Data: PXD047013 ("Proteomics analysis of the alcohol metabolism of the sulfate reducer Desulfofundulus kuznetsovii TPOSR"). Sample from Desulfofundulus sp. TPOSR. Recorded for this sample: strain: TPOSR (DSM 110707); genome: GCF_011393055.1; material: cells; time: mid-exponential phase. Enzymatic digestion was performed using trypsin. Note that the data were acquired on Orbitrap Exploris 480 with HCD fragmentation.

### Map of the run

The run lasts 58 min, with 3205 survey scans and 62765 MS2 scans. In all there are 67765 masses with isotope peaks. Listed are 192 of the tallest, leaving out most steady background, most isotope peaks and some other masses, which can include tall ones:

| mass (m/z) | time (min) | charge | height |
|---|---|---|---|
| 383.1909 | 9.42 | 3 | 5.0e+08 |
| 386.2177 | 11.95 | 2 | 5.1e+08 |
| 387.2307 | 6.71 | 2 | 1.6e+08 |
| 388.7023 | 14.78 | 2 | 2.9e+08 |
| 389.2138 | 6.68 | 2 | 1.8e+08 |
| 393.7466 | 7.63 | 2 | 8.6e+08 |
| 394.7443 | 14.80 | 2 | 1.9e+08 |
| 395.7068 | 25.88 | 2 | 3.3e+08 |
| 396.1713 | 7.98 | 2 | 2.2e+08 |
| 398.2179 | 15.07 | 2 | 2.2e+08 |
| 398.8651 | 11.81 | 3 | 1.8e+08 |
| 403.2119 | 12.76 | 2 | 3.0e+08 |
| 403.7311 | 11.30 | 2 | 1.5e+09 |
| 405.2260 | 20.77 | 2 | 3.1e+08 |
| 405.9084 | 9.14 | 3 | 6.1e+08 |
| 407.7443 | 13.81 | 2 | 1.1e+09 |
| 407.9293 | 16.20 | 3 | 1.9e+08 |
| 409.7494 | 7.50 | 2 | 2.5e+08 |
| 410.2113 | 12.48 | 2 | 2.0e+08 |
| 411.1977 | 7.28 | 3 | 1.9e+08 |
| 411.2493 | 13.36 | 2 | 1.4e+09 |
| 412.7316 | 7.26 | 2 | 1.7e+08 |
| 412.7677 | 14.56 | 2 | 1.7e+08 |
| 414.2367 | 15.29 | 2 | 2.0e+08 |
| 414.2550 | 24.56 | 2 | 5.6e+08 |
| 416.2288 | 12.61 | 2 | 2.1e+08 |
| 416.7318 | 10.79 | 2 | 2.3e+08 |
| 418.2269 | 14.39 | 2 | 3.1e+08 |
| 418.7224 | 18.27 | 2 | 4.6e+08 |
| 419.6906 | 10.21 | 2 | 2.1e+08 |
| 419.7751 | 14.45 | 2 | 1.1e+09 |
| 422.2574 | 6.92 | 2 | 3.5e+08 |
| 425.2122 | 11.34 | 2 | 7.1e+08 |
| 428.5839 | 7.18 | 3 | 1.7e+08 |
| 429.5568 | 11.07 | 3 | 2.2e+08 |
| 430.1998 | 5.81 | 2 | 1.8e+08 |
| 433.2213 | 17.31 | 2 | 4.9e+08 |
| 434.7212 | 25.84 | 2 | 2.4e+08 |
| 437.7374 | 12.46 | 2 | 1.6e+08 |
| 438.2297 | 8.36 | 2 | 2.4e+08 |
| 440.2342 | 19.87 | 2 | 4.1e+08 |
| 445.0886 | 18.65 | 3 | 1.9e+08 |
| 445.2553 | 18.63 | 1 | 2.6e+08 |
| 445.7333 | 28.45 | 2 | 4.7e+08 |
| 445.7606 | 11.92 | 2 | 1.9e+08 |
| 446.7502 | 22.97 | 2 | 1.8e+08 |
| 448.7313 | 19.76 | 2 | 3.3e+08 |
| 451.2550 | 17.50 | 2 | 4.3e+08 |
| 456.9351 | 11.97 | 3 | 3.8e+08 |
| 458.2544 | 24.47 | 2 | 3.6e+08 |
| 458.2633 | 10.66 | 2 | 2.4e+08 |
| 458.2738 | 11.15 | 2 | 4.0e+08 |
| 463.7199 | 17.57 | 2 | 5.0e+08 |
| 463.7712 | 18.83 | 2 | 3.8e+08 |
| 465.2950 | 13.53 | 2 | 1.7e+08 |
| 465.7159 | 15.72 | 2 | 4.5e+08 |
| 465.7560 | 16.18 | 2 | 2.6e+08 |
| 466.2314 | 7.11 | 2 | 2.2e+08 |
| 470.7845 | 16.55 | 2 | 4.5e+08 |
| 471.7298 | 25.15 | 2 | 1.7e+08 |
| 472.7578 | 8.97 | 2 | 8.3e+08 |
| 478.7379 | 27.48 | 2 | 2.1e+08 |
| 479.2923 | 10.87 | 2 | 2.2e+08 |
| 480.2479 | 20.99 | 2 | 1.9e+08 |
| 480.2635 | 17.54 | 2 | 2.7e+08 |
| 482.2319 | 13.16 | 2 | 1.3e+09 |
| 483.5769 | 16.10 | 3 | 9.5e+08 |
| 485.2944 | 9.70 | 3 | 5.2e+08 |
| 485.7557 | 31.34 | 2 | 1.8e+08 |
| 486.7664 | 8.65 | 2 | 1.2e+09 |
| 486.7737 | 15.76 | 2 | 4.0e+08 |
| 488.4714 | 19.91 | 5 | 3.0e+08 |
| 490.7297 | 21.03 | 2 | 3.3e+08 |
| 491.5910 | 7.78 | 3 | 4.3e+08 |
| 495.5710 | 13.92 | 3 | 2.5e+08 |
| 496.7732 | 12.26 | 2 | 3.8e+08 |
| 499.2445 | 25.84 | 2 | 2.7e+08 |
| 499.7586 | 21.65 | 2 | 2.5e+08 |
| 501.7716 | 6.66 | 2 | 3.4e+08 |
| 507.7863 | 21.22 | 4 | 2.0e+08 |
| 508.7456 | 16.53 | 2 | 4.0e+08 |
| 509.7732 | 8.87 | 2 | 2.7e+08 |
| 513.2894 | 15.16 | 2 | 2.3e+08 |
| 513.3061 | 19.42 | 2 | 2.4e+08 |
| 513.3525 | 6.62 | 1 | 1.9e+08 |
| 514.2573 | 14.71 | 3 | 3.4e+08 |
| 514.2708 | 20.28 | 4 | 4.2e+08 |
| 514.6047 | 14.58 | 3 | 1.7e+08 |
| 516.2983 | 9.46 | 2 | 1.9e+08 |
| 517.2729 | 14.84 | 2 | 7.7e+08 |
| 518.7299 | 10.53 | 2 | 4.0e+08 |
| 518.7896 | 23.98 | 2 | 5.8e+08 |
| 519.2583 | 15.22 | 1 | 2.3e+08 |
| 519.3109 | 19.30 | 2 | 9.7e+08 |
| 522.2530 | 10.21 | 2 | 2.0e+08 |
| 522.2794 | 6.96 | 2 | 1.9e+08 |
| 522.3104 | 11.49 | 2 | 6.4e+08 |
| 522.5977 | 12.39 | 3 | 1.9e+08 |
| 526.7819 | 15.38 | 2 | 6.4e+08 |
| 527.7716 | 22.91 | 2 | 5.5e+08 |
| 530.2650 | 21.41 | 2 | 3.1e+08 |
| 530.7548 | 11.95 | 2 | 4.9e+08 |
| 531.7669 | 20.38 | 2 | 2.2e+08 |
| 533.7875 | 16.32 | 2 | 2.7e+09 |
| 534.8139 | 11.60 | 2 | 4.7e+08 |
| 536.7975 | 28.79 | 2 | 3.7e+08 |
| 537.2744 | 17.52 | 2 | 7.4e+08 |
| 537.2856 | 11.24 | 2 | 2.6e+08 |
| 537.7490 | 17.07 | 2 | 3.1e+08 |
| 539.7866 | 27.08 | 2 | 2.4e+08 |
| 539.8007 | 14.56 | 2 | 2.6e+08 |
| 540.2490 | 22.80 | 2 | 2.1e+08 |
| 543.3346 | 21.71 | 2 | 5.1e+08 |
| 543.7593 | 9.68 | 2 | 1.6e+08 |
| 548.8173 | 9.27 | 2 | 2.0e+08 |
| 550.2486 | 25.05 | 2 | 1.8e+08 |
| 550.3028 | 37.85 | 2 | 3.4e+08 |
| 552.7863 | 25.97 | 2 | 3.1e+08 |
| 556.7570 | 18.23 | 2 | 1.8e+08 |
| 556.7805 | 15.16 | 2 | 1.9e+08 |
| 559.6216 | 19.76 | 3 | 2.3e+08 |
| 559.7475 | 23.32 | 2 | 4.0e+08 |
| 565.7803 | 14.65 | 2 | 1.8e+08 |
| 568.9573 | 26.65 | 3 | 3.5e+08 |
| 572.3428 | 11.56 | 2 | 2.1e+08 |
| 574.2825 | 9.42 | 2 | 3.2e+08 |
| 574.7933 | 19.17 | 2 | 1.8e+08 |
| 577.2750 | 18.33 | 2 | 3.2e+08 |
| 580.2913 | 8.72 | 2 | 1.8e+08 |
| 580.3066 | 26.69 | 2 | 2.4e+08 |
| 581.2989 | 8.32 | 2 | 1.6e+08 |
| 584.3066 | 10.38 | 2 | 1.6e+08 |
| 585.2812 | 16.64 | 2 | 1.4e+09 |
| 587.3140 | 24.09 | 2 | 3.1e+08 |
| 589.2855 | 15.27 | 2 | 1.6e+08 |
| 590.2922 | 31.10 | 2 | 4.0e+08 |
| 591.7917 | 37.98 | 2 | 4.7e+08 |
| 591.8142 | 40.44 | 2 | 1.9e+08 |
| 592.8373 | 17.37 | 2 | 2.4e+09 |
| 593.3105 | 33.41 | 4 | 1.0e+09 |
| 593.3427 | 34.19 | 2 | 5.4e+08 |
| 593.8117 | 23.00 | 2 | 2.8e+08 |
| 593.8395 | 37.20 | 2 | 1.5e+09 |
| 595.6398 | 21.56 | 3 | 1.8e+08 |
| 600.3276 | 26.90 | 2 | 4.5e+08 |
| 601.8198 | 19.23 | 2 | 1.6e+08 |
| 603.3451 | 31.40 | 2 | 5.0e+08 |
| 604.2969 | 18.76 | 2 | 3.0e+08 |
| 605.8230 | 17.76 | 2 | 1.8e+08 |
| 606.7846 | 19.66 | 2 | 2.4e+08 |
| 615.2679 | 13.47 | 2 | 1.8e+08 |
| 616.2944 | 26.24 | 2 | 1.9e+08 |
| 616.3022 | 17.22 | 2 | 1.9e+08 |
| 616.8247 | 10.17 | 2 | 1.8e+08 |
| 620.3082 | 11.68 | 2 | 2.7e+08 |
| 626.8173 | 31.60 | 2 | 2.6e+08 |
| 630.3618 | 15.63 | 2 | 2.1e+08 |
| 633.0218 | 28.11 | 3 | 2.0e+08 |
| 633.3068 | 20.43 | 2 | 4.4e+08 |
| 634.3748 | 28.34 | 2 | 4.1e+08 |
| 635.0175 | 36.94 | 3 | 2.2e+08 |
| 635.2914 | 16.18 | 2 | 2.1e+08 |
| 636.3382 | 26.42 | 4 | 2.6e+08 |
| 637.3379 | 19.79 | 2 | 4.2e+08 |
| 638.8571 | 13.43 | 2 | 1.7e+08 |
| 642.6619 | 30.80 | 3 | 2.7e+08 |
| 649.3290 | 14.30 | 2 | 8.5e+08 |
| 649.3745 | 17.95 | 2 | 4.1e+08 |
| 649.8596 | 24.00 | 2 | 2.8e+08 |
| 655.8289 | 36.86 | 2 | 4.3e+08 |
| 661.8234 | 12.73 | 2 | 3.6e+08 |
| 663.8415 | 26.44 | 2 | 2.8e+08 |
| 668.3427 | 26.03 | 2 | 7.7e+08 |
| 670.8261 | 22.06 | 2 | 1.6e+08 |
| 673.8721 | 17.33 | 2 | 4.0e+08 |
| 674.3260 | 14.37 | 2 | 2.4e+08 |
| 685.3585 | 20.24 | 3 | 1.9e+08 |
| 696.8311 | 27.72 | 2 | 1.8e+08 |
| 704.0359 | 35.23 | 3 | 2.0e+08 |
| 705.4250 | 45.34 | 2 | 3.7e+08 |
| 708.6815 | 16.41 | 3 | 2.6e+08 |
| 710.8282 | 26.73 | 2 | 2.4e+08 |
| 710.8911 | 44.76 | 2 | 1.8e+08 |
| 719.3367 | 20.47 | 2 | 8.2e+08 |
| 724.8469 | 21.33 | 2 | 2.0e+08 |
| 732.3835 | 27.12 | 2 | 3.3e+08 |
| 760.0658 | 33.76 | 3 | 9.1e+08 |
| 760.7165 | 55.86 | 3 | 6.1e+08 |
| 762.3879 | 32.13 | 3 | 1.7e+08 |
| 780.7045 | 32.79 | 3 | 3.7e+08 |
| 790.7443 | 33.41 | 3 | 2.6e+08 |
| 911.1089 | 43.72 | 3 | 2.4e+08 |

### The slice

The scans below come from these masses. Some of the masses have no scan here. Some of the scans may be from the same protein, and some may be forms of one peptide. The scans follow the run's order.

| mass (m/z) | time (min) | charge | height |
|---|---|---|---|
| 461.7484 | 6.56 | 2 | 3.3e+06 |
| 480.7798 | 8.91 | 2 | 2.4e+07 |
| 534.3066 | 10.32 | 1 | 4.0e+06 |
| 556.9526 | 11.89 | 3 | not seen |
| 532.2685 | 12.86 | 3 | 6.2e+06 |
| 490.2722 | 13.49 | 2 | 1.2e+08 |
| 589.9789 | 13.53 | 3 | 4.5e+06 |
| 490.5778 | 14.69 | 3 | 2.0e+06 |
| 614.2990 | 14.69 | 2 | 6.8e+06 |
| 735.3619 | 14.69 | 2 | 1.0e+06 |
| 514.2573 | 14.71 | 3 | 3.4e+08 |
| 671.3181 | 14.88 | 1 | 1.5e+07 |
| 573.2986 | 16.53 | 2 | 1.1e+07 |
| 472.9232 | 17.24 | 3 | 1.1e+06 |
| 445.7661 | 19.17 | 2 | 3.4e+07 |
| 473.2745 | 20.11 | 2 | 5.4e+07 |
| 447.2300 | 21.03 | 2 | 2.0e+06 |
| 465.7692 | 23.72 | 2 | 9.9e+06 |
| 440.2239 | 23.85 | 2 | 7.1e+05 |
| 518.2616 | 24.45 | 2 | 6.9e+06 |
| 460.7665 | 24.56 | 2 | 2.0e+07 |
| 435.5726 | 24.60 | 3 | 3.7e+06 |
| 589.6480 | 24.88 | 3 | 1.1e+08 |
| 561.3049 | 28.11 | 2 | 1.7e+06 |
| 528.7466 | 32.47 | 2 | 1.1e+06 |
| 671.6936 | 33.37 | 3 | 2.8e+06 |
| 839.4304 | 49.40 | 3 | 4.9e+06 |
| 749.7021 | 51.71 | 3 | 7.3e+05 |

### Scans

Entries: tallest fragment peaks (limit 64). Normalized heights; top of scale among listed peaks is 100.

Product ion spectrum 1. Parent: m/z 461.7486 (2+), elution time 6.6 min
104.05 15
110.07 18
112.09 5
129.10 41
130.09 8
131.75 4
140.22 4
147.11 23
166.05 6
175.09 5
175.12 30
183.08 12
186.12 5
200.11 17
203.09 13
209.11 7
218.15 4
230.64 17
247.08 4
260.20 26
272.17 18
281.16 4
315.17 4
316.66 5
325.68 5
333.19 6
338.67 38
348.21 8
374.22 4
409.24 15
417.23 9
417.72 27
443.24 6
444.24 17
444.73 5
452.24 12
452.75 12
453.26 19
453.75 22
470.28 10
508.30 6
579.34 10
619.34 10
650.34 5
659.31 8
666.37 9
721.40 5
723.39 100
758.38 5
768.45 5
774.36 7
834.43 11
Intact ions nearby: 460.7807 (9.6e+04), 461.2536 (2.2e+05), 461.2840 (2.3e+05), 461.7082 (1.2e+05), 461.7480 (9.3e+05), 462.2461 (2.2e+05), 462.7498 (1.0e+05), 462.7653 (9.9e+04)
Candidates, best first:
1. AQGSAVHPR 99%
Explained peaks:
723.39,y7
175.12,y1
417.72,y8-17(2+)
272.17,y2
110.07,imm. H
200.11,b2
409.24,y3
183.08,b2-17
834.43,y8-17
579.34,y5
666.37,y6
417.23,y8-18(2+)
508.30,y4
112.09,imm. R-17

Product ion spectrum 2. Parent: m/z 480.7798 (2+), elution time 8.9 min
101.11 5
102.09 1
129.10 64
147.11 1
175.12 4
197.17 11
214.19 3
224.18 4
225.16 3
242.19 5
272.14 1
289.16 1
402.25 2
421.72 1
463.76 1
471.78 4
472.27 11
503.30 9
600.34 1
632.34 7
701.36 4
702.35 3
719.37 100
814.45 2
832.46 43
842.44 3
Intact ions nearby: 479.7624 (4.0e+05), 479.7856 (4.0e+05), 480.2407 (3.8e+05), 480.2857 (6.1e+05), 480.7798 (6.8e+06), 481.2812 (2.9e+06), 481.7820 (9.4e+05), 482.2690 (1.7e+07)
Candidates, best first:
1. KISETLNR 99%
Explained peaks:
719.37,y6
832.46,y7
472.27,precursor-17(2+)
503.30,y4
632.34,y5
101.11,a1
242.19,b2
471.78,precursor-18(2+)
175.12,y1
224.18,b2-18
701.36,y6-18
214.19,a2
702.35,y6-17
225.16,b2-17
814.45,y7-18
402.25,y3
272.14,y2-17
289.16,y2

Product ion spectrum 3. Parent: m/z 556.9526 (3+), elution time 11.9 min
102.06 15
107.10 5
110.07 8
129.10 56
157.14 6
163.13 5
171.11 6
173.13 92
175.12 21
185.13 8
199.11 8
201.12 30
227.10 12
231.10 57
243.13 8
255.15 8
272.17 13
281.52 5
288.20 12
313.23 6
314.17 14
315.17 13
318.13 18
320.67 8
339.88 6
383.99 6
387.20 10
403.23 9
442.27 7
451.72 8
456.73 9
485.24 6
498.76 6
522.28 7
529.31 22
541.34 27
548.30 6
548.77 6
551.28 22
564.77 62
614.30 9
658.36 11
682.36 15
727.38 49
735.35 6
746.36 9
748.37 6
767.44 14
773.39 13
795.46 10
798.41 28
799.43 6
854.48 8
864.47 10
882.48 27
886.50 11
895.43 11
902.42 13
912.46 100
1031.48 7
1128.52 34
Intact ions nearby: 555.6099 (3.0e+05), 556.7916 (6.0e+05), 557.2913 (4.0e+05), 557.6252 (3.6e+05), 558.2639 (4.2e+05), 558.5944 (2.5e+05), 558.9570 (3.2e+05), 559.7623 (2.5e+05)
Candidates, best first:
1. KAIEVPEEDEEKPR 90%
Explained peaks:
564.77,y9(2+)
1128.52,y9
541.34,b5
551.28,precursor-17(3+)
529.31,y4
175.12,y1
102.06,imm. E
767.44,b7
314.17,AIE internal
272.17,y2
773.39,y6
902.42,y7
658.36,y5
387.20,y6(2+)
614.30,y10(2+)
255.15,y2-17
451.72,y7(2+)
320.67,y5-18(2+)
442.27,b4
1031.48,y8
735.35,y12(2+)

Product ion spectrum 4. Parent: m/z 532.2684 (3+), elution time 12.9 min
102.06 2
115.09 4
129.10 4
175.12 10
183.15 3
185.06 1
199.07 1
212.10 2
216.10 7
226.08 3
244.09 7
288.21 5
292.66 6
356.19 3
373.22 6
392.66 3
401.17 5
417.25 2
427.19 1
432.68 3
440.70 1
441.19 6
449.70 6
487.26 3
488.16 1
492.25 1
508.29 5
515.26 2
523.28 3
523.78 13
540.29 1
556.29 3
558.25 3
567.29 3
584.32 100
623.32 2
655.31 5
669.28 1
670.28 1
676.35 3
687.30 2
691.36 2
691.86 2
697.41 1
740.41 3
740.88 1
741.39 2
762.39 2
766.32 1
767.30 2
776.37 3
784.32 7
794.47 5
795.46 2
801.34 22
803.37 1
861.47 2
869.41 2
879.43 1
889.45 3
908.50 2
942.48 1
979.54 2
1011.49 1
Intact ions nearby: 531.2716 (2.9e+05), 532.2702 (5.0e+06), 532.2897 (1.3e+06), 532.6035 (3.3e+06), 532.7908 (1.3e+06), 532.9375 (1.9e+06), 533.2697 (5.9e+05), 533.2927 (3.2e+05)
Candidates, best first:
1. NEDEKANPLPNPTR 99%
Explained peaks:
584.32,y5
801.34,b7
175.12,y1
244.09,b2
216.10,a2
784.32,b7-17
449.70,b8(2+)
373.22,y3
441.19,b8-17(2+)
292.66,y5(2+)
401.17,b7(2+)
794.47,y7
567.29,y5-17
676.35,y12(2+)
392.66,b7-17(2+)
356.19,y3-17
487.26,y4
226.08,b2-18
212.10,NP internal
102.06,imm. E
687.30,b6
908.50,y8
979.54,y9
488.16,b4
670.28,b6-17
1011.49,b9
697.41,y6
740.88,y13(2+)
440.70,b8-18(2+)
669.28,b6-18

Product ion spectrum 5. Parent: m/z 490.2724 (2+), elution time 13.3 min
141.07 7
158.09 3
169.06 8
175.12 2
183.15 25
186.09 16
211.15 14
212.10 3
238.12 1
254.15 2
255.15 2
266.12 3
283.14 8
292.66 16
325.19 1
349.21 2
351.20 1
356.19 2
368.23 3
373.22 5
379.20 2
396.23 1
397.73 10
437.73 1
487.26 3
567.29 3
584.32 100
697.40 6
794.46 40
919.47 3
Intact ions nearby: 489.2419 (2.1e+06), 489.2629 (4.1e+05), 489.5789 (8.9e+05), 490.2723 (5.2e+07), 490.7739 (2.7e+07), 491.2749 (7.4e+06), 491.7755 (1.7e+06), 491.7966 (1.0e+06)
Relative to scan 4, the neutral mass is about 615.25 Da lighter. Shared peaks include that scan's y1, y3, y4, y5, y5(2+), y6 and y7. Moved by the same mass: that scan's b7 to 186.09 (b2 here).
Candidates, best first:
1. ANPLPNPTR 99%
Explained peaks:
584.32,y5
794.46,y7
183.15,PL-28 internal
292.66,y5(2+)
186.09,b2
211.15,PL internal
397.73,y7(2+)
169.06,b2-17
283.14,b3
697.40,y6
373.22,y3
266.12,b3-17
368.23,a4
212.10,NP internal
487.26,y4
158.09,a2
567.29,y5-17
255.15,a3
349.21,y6(2+)
356.19,y3-17
379.20,b4-17
175.12,y1
396.23,b4
325.19,NPL internal

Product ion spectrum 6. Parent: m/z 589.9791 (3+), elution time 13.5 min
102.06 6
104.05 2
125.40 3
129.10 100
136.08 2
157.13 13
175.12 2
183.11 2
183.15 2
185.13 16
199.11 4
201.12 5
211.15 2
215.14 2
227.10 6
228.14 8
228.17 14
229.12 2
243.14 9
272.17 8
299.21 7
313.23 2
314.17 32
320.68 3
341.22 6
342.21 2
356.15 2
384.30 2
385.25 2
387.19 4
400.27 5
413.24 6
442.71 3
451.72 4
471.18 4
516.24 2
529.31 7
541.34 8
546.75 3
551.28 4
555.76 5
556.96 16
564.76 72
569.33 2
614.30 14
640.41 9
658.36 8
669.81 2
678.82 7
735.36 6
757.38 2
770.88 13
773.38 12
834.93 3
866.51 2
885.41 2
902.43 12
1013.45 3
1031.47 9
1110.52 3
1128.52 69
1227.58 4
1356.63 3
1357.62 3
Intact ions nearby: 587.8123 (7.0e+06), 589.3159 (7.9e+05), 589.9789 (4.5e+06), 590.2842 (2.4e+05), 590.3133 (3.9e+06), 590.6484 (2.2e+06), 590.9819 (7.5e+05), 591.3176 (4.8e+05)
Against scan 3, this peptide measures about 99.08 Da heavier. Recurring here: that scan's y6(2+), y7, y7(2+), y8, y9, y9(2+), y10(2+) and y12(2+). Shifted by that mass: that scan's b4 to 541.34 (b5 here), b5 to 640.41 (b6 here), b7 to 866.51 (b8 here).
Candidates, best first:
1. VKAIEVPEEDEEKPR 99%
Explained peaks:
564.76,y9(2+)
1128.52,y9
314.17,AIE internal
185.13,AI internal
556.96,y14(3+)
614.30,y10(2+)
228.17,b2
770.88,y13(2+)
157.13,AI-28 internal
902.43,y7
773.38,y6
1031.47,y8
243.14,IE internal
640.41,b6
658.36,y5
541.34,b5
272.17,y2
529.31,y4
678.82,y11(2+)
299.21,b3
735.36,y12(2+)
413.24,AIEV internal
102.06,imm. E
227.10,PE internal
400.27,y3
201.12,EV-28 internal
555.76,y9-18(2+)
387.19,y6(2+)
471.18,PEED internal
451.72,y7(2+)
199.11,PE-28 internal
1357.62,y11 13C
320.68,y5-18(2+)
1356.63,y11
1110.52,y9-18
442.71,y7-18(2+)
1013.45,y8-18
834.93,y14(2+)
356.15,PEE internal
175.12,y1
669.81,y11-18(2+)
229.12,EV internal
215.14,IE-28 internal
516.24,y8(2+)
211.15,b2-17
866.51,b8
313.23,KAI internal

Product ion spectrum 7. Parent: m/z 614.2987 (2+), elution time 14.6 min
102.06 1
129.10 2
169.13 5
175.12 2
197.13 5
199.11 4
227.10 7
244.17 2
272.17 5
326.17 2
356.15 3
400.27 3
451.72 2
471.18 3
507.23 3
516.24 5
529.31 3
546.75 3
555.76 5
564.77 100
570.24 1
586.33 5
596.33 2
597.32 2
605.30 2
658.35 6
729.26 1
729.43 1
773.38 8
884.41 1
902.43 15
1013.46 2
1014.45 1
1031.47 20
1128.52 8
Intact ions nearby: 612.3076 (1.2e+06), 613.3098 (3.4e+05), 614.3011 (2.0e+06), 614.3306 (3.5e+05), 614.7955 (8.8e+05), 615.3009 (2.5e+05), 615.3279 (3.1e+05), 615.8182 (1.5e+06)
Against scan 3, the neutral mass is about 441.25 Da lighter. The peaks in common include scan 3's y4, y5, y6, y7, y7(2+), y8, y9 and y9(2+).
Candidates, best first:
1. VPEEDEEKPR 99%
Explained peaks:
564.77,y9(2+)
1031.47,y8
902.43,y7
773.38,y6
1128.52,y9
227.10,PE internal
658.35,y5
272.17,y2
516.24,y8(2+)
555.76,y9-18(2+)
169.13,a2
197.13,b2
199.11,PE-28 internal
400.27,y3
507.23,y8-18(2+)
529.31,y4
471.18,PEED internal
356.15,PEE internal
1013.46,y8-18
605.30,precursor-18(2+)
451.72,y7(2+)
326.17,b3
175.12,y1
102.06,imm. E
1014.45,y8-17
729.26,PEEDEE internal
570.24,b5
884.41,y7-18

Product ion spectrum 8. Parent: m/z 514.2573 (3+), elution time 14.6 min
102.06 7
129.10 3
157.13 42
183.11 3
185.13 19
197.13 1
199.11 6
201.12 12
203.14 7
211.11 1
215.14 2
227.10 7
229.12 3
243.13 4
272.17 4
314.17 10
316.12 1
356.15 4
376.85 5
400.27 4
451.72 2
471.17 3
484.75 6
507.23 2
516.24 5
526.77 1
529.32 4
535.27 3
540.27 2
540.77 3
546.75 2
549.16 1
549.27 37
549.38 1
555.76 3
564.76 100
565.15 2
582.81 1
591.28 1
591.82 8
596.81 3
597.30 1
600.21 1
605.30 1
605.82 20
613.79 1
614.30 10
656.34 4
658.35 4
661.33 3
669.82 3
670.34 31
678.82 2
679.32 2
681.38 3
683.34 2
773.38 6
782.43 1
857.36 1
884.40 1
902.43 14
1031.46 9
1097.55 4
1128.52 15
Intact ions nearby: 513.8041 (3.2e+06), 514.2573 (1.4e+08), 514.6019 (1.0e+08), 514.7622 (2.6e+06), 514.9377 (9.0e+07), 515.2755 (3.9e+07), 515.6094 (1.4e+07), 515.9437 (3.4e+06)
Relative to scan 3, this peptide measures about 128.09 Da lighter. The peaks in common include that scan's y5, y6, y7, y7(2+), y8, y9, y9(2+) and y10(2+).
Candidates, best first:
1. AIEVPEEDEEKPR 99%
Explained peaks:
564.76,y9(2+)
157.13,a2
185.13,b2
1128.52,y9
902.43,y7
201.12,EV-28 internal
314.17,b3
614.30,y10(2+)
1031.46,y8
227.10,PE internal
102.06,imm. E
773.38,y6
199.11,PE-28 internal
516.24,y8(2+)
658.35,y5
243.13,IE internal
272.17,y2
356.15,PEE internal
400.27,y3
529.32,y4
471.17,PEED internal
555.76,y9-18(2+)
669.82,y11-18(2+)
229.12,EV internal
679.32,y11(2+) 13C
507.23,y8-18(2+)
451.72,y7(2+)
215.14,IE-28 internal
678.82,y11(2+)
605.30,y10-18(2+)
197.13,VP internal
884.40,y7-18
211.11,EV-18 internal
600.21,PEEDE internal

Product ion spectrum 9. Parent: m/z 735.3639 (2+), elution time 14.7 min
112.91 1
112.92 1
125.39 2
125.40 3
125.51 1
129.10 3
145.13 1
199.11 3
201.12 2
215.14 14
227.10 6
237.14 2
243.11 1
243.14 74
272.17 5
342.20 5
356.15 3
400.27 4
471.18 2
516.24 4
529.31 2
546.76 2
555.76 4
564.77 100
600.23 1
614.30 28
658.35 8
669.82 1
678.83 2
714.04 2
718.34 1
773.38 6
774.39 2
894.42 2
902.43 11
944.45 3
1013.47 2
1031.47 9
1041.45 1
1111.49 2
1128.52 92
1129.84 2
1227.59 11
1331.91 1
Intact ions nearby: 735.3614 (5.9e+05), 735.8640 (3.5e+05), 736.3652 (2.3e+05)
Against scan 8, the neutral mass is about 71.04 Da lighter. The two peak together, so the shorter may have broken off the longer in the ion source. Shared peaks include that scan's y6, y7, y8, y8(2+), y9, y9(2+), y10(2+) and y11(2+). Moved by the same mass: that scan's b3 to 243.14 (b2 here).
Candidates, best first:
1. IEVPEEDEEKPR 99%
Explained peaks:
564.77,y9(2+)
1128.52,y9
243.14,b2
614.30,y10(2+)
215.14,a2
902.43,y7
1227.59,y10
1031.47,y8
658.35,y5
227.10,PE internal
773.38,y6
342.20,b3
272.17,y2
400.27,y3
555.76,y9-18(2+)
516.24,y8(2+)
356.15,PEE internal
199.11,PE-28 internal
529.31,y4
1013.47,y8-18
678.83,y11(2+)
1111.49,y9-17
669.82,y11-18(2+)

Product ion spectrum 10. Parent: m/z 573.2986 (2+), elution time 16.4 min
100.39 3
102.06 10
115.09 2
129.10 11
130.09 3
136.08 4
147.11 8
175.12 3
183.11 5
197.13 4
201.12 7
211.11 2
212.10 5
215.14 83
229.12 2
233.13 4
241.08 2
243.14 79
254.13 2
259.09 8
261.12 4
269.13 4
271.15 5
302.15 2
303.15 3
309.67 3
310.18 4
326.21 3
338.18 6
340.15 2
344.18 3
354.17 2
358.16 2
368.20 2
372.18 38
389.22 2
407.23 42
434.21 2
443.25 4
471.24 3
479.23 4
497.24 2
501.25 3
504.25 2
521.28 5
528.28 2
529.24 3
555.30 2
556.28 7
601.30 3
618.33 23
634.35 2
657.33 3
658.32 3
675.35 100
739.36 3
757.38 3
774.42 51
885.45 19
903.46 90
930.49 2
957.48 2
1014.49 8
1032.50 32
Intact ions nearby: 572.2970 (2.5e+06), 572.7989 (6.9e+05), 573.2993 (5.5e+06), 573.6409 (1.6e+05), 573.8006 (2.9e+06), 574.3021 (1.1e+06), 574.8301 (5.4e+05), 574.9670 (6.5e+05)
Candidates, best first:
1. LEEVGPNPYK 99%
Explained peaks:
675.35,y6
903.46,y8
215.14,a2
243.14,b2
774.42,y7
407.23,y3
372.18,b3
1032.50,y9
618.33,y5
885.45,y8-18
129.10,y1-18
102.06,imm. E
147.11,y1
259.09,EE internal
1014.49,y9-18
201.12,EV-28 internal
338.18,y6(2+)
521.28,y4
212.10,PN internal
310.18,y2
136.08,imm. Y
269.13,GPN internal
233.13,PY-28 internal
261.12,PY internal
309.67,y5(2+)
658.32,y6-17
601.30,y5-17
739.36,b7
130.09,y1-17
344.18,a3
211.11,EV-18 internal
229.12,EV internal
354.17,b3-18
241.08,EE-18 internal
368.20,VGPN internal
504.25,y4-17

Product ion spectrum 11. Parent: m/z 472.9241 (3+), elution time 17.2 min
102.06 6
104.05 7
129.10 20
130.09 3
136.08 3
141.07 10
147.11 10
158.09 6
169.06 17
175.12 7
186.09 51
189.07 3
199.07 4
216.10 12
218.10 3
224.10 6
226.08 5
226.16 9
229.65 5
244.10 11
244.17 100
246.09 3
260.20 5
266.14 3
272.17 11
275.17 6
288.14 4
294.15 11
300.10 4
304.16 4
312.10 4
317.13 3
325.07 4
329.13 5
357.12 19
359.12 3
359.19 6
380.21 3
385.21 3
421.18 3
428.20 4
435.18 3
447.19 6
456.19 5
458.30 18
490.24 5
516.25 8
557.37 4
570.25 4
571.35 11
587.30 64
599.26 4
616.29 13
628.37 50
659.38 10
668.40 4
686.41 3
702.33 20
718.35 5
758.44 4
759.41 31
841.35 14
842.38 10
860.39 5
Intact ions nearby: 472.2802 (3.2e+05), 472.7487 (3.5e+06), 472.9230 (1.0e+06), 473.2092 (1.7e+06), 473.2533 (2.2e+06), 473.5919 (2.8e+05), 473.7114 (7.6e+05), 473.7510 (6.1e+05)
Candidates, best first:
1. EYRQGPEVPTLK 90%
Explained peaks:
129.10,y1-18
458.30,y4
616.29,b5-18
842.38,b7-18
147.11,y1
102.06,a1
260.20,y2
229.65,y4(2+)
860.39,b7
557.37,y5
668.40,y6-18
686.41,y6
136.08,imm. Y
130.09,y1-17

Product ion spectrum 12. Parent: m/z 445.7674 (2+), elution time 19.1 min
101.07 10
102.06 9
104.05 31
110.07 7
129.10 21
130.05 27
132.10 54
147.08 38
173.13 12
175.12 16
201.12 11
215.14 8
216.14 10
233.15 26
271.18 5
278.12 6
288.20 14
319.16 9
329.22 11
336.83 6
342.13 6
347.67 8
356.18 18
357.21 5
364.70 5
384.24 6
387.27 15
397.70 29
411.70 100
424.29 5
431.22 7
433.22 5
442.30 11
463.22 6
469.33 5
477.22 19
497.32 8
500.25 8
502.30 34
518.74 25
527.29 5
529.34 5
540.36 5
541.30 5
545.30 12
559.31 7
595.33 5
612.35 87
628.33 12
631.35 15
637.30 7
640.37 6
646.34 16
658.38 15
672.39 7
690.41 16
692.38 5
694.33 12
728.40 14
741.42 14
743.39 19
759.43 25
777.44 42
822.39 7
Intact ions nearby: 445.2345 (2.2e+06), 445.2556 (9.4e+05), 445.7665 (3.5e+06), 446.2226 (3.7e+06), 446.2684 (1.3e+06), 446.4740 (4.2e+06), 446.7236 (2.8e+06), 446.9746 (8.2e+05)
Candidates, best first:
1. LSKISETL 99%
Explained peaks:
132.10,y1
777.44,y7
233.15,y2
759.43,b7
690.41,y6
658.38,b6
741.42,b7-18
173.13,a2
442.30,b4
329.22,b3
201.12,b2
102.06,imm. E
215.14,y2-18
672.39,y6-18
431.22,y4-18
640.37,b6-18
424.29,b4-18
529.34,b5

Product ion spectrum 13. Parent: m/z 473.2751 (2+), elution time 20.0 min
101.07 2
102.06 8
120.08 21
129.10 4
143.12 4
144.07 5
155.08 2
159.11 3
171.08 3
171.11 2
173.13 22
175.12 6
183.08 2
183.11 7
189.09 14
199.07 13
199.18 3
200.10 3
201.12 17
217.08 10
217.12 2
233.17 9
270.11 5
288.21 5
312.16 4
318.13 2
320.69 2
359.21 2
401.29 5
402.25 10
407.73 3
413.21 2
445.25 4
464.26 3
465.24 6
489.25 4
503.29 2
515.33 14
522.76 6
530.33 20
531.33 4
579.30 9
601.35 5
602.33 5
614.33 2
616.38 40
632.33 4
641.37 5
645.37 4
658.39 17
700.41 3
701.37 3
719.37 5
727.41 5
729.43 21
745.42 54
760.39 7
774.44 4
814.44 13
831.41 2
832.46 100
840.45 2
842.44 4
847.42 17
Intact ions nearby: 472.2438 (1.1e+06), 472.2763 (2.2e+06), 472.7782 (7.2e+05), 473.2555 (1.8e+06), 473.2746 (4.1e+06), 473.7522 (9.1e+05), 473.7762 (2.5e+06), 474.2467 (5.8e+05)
Candidates, best first:
1. ISETLNRL 99%
Explained peaks:
832.46,y7
745.42,y6
616.38,y5
173.13,a2
201.12,b2
189.09,SE-28 internal
515.33,y4
199.07,SE-18 internal
814.44,b7
217.08,SE internal
402.25,y3
102.06,imm. E
183.11,b2-18
727.41,y6-18
288.21,y2
312.16,b3-18
407.73,b7(2+)
318.13,SET internal

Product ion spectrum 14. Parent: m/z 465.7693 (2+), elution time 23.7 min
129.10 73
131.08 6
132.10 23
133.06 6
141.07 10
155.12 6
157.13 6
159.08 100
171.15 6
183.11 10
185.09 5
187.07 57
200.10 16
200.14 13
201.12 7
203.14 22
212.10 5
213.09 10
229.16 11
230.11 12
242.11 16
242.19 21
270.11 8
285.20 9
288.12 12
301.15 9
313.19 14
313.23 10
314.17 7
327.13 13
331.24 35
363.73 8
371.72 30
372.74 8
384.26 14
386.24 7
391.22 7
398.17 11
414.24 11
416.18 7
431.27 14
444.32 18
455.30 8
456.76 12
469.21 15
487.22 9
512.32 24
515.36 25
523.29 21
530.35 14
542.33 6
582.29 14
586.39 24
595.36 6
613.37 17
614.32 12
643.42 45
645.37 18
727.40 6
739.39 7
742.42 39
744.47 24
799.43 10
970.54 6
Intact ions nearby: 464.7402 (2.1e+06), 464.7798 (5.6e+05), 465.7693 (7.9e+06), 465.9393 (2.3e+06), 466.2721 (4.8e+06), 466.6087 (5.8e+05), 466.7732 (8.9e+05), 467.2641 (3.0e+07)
Candidates, best first:
1. DATGAALKAI 99%
Explained peaks:
159.08,a2
187.07,b2
643.42,y7
331.24,y3
515.36,y5
586.39,y6
744.47,y8
132.10,y1
203.14,y2
242.19,LK internal
444.32,y4
200.10,GAA internal
469.21,b6-18
384.26,AALK internal
313.19,GAAL internal
582.29,b7-18
200.14,KA internal
327.13,b4-18
230.11,ATG internal
288.12,b3
456.76,precursor-18(2+)
398.17,b5-18
799.43,b9
301.15,ATGA internal
487.22,b6
363.73,y8-18(2+)
270.11,b3-18
372.74,y8(2+)
391.22,b9-18(2+)
416.18,b5
212.10,ATG-18 internal

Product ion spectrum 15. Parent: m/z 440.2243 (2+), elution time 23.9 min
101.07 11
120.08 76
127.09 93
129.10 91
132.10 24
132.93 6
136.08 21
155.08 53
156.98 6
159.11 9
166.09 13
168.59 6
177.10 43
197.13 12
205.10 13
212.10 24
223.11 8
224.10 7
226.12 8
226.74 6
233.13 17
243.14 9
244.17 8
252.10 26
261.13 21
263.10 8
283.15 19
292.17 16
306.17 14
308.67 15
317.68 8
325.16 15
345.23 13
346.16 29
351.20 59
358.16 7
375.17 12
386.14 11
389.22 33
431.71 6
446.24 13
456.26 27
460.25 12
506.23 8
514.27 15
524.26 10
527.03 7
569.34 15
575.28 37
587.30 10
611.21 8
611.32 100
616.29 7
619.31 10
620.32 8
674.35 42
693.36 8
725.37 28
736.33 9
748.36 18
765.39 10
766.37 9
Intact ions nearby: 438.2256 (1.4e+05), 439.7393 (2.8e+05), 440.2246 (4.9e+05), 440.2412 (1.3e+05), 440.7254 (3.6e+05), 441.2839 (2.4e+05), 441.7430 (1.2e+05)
Candidates, best first:
1. GPNPYKGF 99%
Explained peaks:
611.32,y5
127.09,a2
120.08,imm. F
351.20,y3
155.08,b2
389.22,PYK internal
725.37,y6
252.10,b3-17
136.08,imm. Y
514.27,y4
306.17,y5(2+)
205.10,y2-18
166.09,y1
446.24,PYKG internal
375.17,NPY internal
223.11,y2
431.71,precursor-17(2+)

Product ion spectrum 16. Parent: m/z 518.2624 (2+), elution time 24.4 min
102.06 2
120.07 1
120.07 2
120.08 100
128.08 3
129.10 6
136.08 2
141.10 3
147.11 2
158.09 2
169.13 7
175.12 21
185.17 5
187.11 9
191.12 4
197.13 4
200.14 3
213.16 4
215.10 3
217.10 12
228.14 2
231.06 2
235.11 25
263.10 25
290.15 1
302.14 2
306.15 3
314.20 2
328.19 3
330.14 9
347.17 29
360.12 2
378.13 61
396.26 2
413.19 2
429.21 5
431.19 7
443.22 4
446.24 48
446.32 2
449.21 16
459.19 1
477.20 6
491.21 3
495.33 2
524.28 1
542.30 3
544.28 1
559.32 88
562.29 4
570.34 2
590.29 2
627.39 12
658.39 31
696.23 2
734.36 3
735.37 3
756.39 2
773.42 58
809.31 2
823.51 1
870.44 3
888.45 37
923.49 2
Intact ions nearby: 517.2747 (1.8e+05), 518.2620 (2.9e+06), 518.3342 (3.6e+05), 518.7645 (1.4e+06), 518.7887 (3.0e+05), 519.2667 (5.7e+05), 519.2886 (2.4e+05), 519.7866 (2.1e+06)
Candidates, best first:
1. FDDVLVGDR 99%
Explained peaks:
120.08,imm. F
559.32,y5
378.13,b3
773.42,y7
446.24,y4
888.45,y8
658.39,y6
347.17,y3
263.10,b2
235.11,a2
175.12,y1
449.21,a4
187.11,DV-28 internal
477.20,b4
429.21,y4-17
185.17,VL-28 internal
213.16,VL internal
562.29,a5
443.22,DDVL internal
328.19,DVL internal
215.10,DV internal
870.44,y8-18
542.30,y5-17
590.29,b5
756.39,y7-17
158.09,y1-17
360.12,b3-18
231.06,DD internal
290.15,y2
459.19,b4-18

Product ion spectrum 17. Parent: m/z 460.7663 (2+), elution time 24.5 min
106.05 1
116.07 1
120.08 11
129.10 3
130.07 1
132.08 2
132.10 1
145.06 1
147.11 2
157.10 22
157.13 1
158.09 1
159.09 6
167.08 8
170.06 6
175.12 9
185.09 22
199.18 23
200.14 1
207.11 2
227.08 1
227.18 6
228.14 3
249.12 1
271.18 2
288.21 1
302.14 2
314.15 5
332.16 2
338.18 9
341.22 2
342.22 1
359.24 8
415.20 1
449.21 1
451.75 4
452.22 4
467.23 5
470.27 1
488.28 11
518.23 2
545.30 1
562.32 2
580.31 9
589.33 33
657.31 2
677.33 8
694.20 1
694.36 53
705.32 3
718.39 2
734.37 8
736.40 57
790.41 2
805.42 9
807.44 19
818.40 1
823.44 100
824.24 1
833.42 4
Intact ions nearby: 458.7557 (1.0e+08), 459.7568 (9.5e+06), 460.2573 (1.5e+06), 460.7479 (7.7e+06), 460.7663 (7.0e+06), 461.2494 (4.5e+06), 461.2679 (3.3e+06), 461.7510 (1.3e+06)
Candidates, best first:
1. ILNLEYR 99%
Explained peaks:
694.36,y5
199.18,a2
807.44,y6
338.18,y2
580.31,y4
175.12,y1
677.33,y5-17
227.18,b2
467.23,y3
341.22,b3
790.41,y6-17
158.09,y1-17

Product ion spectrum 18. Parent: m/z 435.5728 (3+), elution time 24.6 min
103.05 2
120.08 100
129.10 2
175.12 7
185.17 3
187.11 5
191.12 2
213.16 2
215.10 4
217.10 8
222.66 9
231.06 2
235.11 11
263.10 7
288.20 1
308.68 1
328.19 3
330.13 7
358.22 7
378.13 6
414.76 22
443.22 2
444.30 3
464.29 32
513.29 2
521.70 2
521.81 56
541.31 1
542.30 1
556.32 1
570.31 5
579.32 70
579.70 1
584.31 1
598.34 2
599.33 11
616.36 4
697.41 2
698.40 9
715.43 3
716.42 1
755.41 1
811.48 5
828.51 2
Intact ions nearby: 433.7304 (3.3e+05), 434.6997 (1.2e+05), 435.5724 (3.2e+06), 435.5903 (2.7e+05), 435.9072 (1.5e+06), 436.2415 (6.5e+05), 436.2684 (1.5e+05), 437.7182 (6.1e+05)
Compared with scan 16, the neutral mass is about 269.19 Da heavier. Shared peaks include that scan's b2, b3 and y1. Moved by the same mass: that scan's y3 to 616.36 (y5 here), y4 to 715.43 (y6 here), y5 to 828.51 (y7 here).
Candidates, best first:
1. FDDVLVGDRIR 99%
Explained peaks:
120.08,imm. F
579.32,y10(2+)
521.81,y9(2+)
464.29,y8(2+)
414.76,y7(2+)
599.33,y5-17
235.11,a2
698.40,y6-17
222.66,y3(2+)
330.13,DDV internal
358.22,y6(2+)
263.10,b2
175.12,y1
378.13,b3
570.31,y10-18(2+)
187.11,DV-28 internal
811.48,y7-17
215.10,DV internal
616.36,y5
444.30,y3
715.43,y6
185.17,VL-28 internal
328.19,DVL internal
231.06,DD internal
598.34,y5-18
443.22,DDVL internal
697.41,y6-18
513.29,y9-17(2+)
213.16,VL internal
828.51,y7
308.68,y5(2+)
288.20,y2
542.30,y4-17

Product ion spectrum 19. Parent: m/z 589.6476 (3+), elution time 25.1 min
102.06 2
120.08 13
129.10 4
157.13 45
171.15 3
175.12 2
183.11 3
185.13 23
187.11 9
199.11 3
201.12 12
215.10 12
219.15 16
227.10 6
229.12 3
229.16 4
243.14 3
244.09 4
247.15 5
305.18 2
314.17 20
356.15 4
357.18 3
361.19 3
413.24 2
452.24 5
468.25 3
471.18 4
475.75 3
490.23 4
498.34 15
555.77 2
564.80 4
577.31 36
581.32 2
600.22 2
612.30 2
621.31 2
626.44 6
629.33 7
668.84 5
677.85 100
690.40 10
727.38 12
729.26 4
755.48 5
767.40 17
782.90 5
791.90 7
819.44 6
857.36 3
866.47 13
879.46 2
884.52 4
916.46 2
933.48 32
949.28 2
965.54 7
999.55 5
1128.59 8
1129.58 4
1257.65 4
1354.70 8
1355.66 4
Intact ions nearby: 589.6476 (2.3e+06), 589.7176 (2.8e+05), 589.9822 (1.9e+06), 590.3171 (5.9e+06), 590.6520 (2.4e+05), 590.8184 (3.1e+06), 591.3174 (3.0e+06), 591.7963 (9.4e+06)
Compared with scan 8, the neutral mass is about 226.17 Da heavier. Shared peaks include scan 8's b2 and b3. Moved by the same mass: that scan's y2 to 498.34 (y4 here), y3 to 626.44 (y5 here), y4 to 755.48 (y6 here), y5 to 884.52 (y7 here), y6 to 999.55 (y8 here).
Candidates, best first:
1. AIEVPEEDEEKPRIL 99%
Explained peaks:
677.85,y11(2+)
157.13,a2
185.13,b2
314.17,b3
498.34,y4
727.38,y12(2+)
201.12,EV-28 internal
1128.59,y9
1354.70,y11
629.33,y10(2+)
791.90,y13(2+)
227.10,PE internal
626.44,y5
999.55,y8
668.84,y11-18(2+)
782.90,y13-18(2+)
755.48,y6
471.18,PEED internal
564.80,y9(2+)
729.26,PEEDEE internal
884.52,y7
199.11,PE-28 internal
229.12,EV internal
243.14,IE internal
600.22,PEEDE internal
102.06,imm. E
413.24,b4

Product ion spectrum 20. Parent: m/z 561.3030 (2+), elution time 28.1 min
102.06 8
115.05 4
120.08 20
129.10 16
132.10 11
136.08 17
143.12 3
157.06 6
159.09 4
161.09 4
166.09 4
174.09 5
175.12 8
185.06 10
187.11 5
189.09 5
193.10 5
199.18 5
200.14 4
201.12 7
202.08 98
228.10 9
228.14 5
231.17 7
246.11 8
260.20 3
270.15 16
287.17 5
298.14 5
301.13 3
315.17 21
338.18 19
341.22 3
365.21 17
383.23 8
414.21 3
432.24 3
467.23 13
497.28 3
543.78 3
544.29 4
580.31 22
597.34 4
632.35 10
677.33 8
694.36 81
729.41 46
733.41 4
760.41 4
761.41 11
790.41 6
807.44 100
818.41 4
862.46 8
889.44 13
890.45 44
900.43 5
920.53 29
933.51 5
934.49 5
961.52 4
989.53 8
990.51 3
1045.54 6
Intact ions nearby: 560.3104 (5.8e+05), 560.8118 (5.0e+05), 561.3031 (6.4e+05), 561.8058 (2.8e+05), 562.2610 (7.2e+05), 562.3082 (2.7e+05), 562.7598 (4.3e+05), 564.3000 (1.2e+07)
Against scan 17, the neutral mass is about 201.07 Da heavier. Shared peaks include that scan's y1, y2, y3, y4, y5 and y6.
Candidates, best first:
1. SNILNLEYR 99%
Explained peaks:
807.44,y6
202.08,b2
694.36,y5
920.53,y7
580.31,y4
315.17,b3
338.18,y2
136.08,imm. Y
467.23,y3
185.06,b2-17
102.06,imm. E
677.33,y5-17
175.12,y1
790.41,y6-17
174.09,a2
228.14,NI internal
287.17,a3
298.14,b3-17
200.14,NI-28 internal

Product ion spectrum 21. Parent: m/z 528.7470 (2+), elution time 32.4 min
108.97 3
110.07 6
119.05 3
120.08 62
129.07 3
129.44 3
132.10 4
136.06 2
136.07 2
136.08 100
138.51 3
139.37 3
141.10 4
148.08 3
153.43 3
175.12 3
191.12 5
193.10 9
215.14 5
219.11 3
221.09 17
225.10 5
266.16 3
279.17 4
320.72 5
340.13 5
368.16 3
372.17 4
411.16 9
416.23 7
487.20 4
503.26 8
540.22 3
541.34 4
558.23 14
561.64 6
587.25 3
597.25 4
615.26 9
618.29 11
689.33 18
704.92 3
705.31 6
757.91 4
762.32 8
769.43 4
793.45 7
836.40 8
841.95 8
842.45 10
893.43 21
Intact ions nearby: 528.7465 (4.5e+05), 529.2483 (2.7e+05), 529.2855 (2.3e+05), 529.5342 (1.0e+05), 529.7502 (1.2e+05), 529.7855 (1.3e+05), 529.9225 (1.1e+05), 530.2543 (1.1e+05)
Candidates, best first:
1. YGFADSHFI 99%
Explained peaks:
136.08,imm. Y
120.08,imm. F
893.43,y8
689.33,y6
221.09,b2
618.29,y5
193.10,a2
411.16,ADSH internal
836.40,y7
503.26,y4
416.23,y3
110.07,imm. H
191.12,FA-28 internal
340.13,DSH internal
225.10,SH internal
132.10,y1
372.17,SHF internal
279.17,y2
487.20,DSHF internal
219.11,FA internal
368.16,b3

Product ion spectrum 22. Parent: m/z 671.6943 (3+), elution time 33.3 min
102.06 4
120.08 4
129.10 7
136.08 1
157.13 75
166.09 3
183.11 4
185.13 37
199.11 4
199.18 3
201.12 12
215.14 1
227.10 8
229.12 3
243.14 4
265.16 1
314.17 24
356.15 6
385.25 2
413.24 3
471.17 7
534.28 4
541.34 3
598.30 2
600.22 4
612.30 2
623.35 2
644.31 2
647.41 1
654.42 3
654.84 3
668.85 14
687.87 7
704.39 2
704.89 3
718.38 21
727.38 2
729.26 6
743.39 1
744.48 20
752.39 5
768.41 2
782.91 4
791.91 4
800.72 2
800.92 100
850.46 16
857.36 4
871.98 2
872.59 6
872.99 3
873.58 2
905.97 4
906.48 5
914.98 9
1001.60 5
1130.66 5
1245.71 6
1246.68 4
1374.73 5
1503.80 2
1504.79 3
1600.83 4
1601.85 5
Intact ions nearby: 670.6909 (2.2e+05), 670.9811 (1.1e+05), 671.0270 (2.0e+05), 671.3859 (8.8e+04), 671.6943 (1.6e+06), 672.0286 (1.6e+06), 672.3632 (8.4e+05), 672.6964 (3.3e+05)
Relative to scan 19, the neutral mass is about 246.14 Da heavier. Shared peaks include scan 19's b2, b3 and b4. Shifted by that mass: scan 19's y4 to 744.48 (y6 here), y5 to 872.59 (y7 here), y6 to 1001.60 (y8 here), y7 to 1130.66 (y9 here), y8 to 1245.71 (y10 here).
Candidates, best first:
1. AIEVPEEDEEKPRILVF 99%
Explained peaks:
800.92,y13(2+)
157.13,a2
185.13,b2
314.17,b3
744.48,y6
850.46,y14(2+)
201.12,EV-28 internal
914.98,y15(2+)
227.10,PE internal
471.17,PEED internal
687.87,y11(2+)
729.26,PEEDEE internal
1245.71,y10
872.59,y7
356.15,PEE internal
1130.66,y9
1374.73,y11
752.39,y12(2+)
906.48,y15-17(2+)
1001.60,y8
199.11,PE-28 internal
243.14,IE internal
102.06,imm. E
600.22,PEEDE internal
905.97,y15-18(2+)
791.91,y13-18(2+)
120.08,imm. F
1600.83,y13
229.12,EV internal
1504.79,y12 13C
413.24,b4
166.09,y1
1503.80,y12
385.25,a4
623.35,y10(2+)
215.14,IE-28 internal
647.41,y5
743.39,y12-18(2+)
265.16,y2

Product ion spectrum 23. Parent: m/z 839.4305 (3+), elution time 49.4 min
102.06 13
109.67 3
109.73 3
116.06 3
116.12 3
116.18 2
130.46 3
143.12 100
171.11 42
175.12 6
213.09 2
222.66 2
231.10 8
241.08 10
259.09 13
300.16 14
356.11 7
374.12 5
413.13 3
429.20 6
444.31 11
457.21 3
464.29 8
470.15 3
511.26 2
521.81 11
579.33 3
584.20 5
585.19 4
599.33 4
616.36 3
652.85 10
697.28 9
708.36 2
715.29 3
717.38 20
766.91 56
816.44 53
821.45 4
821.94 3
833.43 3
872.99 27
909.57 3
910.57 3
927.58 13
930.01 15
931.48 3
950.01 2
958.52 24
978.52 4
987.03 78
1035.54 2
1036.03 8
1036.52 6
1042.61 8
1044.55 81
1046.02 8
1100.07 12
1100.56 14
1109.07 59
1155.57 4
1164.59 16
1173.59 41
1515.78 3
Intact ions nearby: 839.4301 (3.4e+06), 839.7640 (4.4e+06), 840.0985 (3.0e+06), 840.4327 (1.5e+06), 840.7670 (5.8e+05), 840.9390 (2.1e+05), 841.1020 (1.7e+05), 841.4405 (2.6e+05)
Compared with scan 18, this peptide measures about 1211.57 Da heavier. The peaks in common include scan 18's y1, y3, y3(2+), y5, y8(2+) and y9(2+).
Candidates, best first:
1. GIEEDGGNLVVEFDDVLVGDRIR 99%
Explained peaks:
143.12,a2
1044.55,y19(2+)
987.03,y18(2+)
1109.07,y20(2+)
766.91,y13(2+)
816.44,y14(2+)
171.11,b2
1173.59,y21(2+)
872.99,y15(2+)
958.52,y17(2+)
717.38,y12(2+)
1164.59,y21-18(2+)
930.01,y16(2+)
300.16,b3
1100.56,y20-17(2+)
102.06,imm. E
259.09,EE internal
927.58,y8
444.31,y3
521.81,y9(2+)
241.08,EE-18 internal
652.85,y11(2+)
464.29,y8(2+)
1036.03,y19-17(2+)
1042.61,y9
231.10,EE-28 internal
356.11,EED-18 internal
175.12,y1
429.20,b4
374.12,EED internal
599.33,y5-17
978.52,y18-17(2+)
833.43,precursor-18(3+)
909.57,y8-18
1515.78,y13-17
616.36,y5
1035.54,y19-18(2+)
708.36,y12-18(2+)
950.01,y17-17(2+)
222.66,y3(2+)

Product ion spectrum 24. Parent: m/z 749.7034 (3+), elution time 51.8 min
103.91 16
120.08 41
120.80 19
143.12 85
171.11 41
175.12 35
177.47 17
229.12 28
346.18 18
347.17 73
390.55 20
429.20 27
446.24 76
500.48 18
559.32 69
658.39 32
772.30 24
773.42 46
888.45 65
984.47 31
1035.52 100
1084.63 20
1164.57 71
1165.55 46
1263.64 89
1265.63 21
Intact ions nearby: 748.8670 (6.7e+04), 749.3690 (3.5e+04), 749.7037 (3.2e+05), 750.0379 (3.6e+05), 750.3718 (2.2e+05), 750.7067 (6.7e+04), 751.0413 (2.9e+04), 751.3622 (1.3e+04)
Compared with scan 23, this peptide measures about 269.18 Da lighter. Shared peaks include that scan's b2, b4 and y1. Shifted by that mass: that scan's y5 to 347.17 (y3 here), y8 to 658.39 (y6 here), y9 to 773.42 (y7 here).
Candidates, best first:
1. GIEEDGGNLVVEFDDVLVGDR 99%
Explained peaks:
1035.52,y9
1263.64,y11
143.12,a2
446.24,y4
347.17,y3
1164.57,y10
559.32,y5
888.45,y8
773.42,y7
120.08,imm. F
171.11,b2
175.12,y1
658.39,y6
984.47,b10
229.12,VE internal
429.20,b4

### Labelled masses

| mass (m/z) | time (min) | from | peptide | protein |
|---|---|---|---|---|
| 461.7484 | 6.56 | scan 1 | AQGSAVHPR | Putative adenylylsulfate reductase-associated electron transfer protein QmoB (A0A1M6L585) |
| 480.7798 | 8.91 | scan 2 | KISETLNR | Putative adenylylsulfate reductase-associated electron transfer protein QmoB (A0A1M6L585) |
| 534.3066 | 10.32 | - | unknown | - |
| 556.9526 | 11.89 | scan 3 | KAIEVPEEDEEKPR | Putative adenylylsulfate reductase-associated electron transfer protein QmoB (A0A1M6L585) |
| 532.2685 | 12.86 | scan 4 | NEDEKANPLPNPTR | Putative adenylylsulfate reductase-associated electron transfer protein QmoB (A0A1M6L585) |
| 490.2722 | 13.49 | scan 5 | ANPLPNPTR | Putative adenylylsulfate reductase-associated electron transfer protein QmoB (A0A1M6L585) |
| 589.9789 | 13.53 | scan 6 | VKAIEVPEEDEEKPR | Putative adenylylsulfate reductase-associated electron transfer protein QmoB (A0A1M6L585) |
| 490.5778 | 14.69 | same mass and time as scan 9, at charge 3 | IEVPEEDEEKPR | Putative adenylylsulfate reductase-associated electron transfer protein QmoB (A0A1M6L585) |
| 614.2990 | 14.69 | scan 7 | VPEEDEEKPR | Putative adenylylsulfate reductase-associated electron transfer protein QmoB (A0A1M6L585) |
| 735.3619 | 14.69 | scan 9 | IEVPEEDEEKPR | Putative adenylylsulfate reductase-associated electron transfer protein QmoB (A0A1M6L585) |
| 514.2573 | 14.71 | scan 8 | AIEVPEEDEEKPR | Putative adenylylsulfate reductase-associated electron transfer protein QmoB (A0A1M6L585) |
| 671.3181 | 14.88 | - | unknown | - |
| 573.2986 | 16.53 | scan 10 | LEEVGPNPYK | Putative adenylylsulfate reductase-associated electron transfer protein QmoB (A0A1M6L585) |
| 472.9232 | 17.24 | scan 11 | EYRQGPEVPTLK | Putative adenylylsulfate reductase-associated electron transfer protein QmoB (A0A1M6L585) |
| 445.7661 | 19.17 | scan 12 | LSKISETL | Putative adenylylsulfate reductase-associated electron transfer protein QmoB (A0A1M6L585) |
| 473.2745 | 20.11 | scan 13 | ISETLNRL | Putative adenylylsulfate reductase-associated electron transfer protein QmoB (A0A1M6L585) |
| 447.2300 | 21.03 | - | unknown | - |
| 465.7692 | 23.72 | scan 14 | DATGAALKAI | Putative adenylylsulfate reductase-associated electron transfer protein QmoB (A0A1M6L585) |
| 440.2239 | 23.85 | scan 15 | GPNPYKGF | Putative adenylylsulfate reductase-associated electron transfer protein QmoB (A0A1M6L585) |
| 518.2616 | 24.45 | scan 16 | FDDVLVGDR | Putative adenylylsulfate reductase-associated electron transfer protein QmoB (A0A1M6L585) |
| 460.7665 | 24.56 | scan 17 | ILNLEYR | Putative adenylylsulfate reductase-associated electron transfer protein QmoB (A0A1M6L585) |
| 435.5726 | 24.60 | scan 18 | FDDVLVGDRIR | Putative adenylylsulfate reductase-associated electron transfer protein QmoB (A0A1M6L585) |
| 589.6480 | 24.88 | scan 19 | AIEVPEEDEEKPRIL | Putative adenylylsulfate reductase-associated electron transfer protein QmoB (A0A1M6L585) |
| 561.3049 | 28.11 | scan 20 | SNILNLEYR | Putative adenylylsulfate reductase-associated electron transfer protein QmoB (A0A1M6L585) |
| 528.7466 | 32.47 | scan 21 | YGFADSHFI | Putative adenylylsulfate reductase-associated electron transfer protein QmoB (A0A1M6L585) |
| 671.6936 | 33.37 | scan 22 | AIEVPEEDEEKPRILVF | Putative adenylylsulfate reductase-associated electron transfer protein QmoB (A0A1M6L585) |
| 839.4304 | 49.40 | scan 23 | GIEEDGGNLVVEFDDVLVGDRIR | Putative adenylylsulfate reductase-associated electron transfer protein QmoB (A0A1M6L585) |
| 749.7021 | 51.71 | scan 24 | GIEEDGGNLVVEFDDVLVGDR | Putative adenylylsulfate reductase-associated electron transfer protein QmoB (A0A1M6L585) |

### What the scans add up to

- Scans 1, 2, 3, 4, 5, 6, 7, 8, 9, 10, 11, 12, 13, 14, 15, 16, 17, 18, 19, 20, 21, 22, 23 and 24: 24 peptides of Putative adenylylsulfate reductase-associated electron transfer protein QmoB (SAMN02745219_03060, A0A1M6L585, Desulfofundulus thermosubterraneus). These scans cover residues 371-393, 437-463, 492-501, 508-516, 546-559, 589-607, 684-694 and 725-736 of its 736 residues.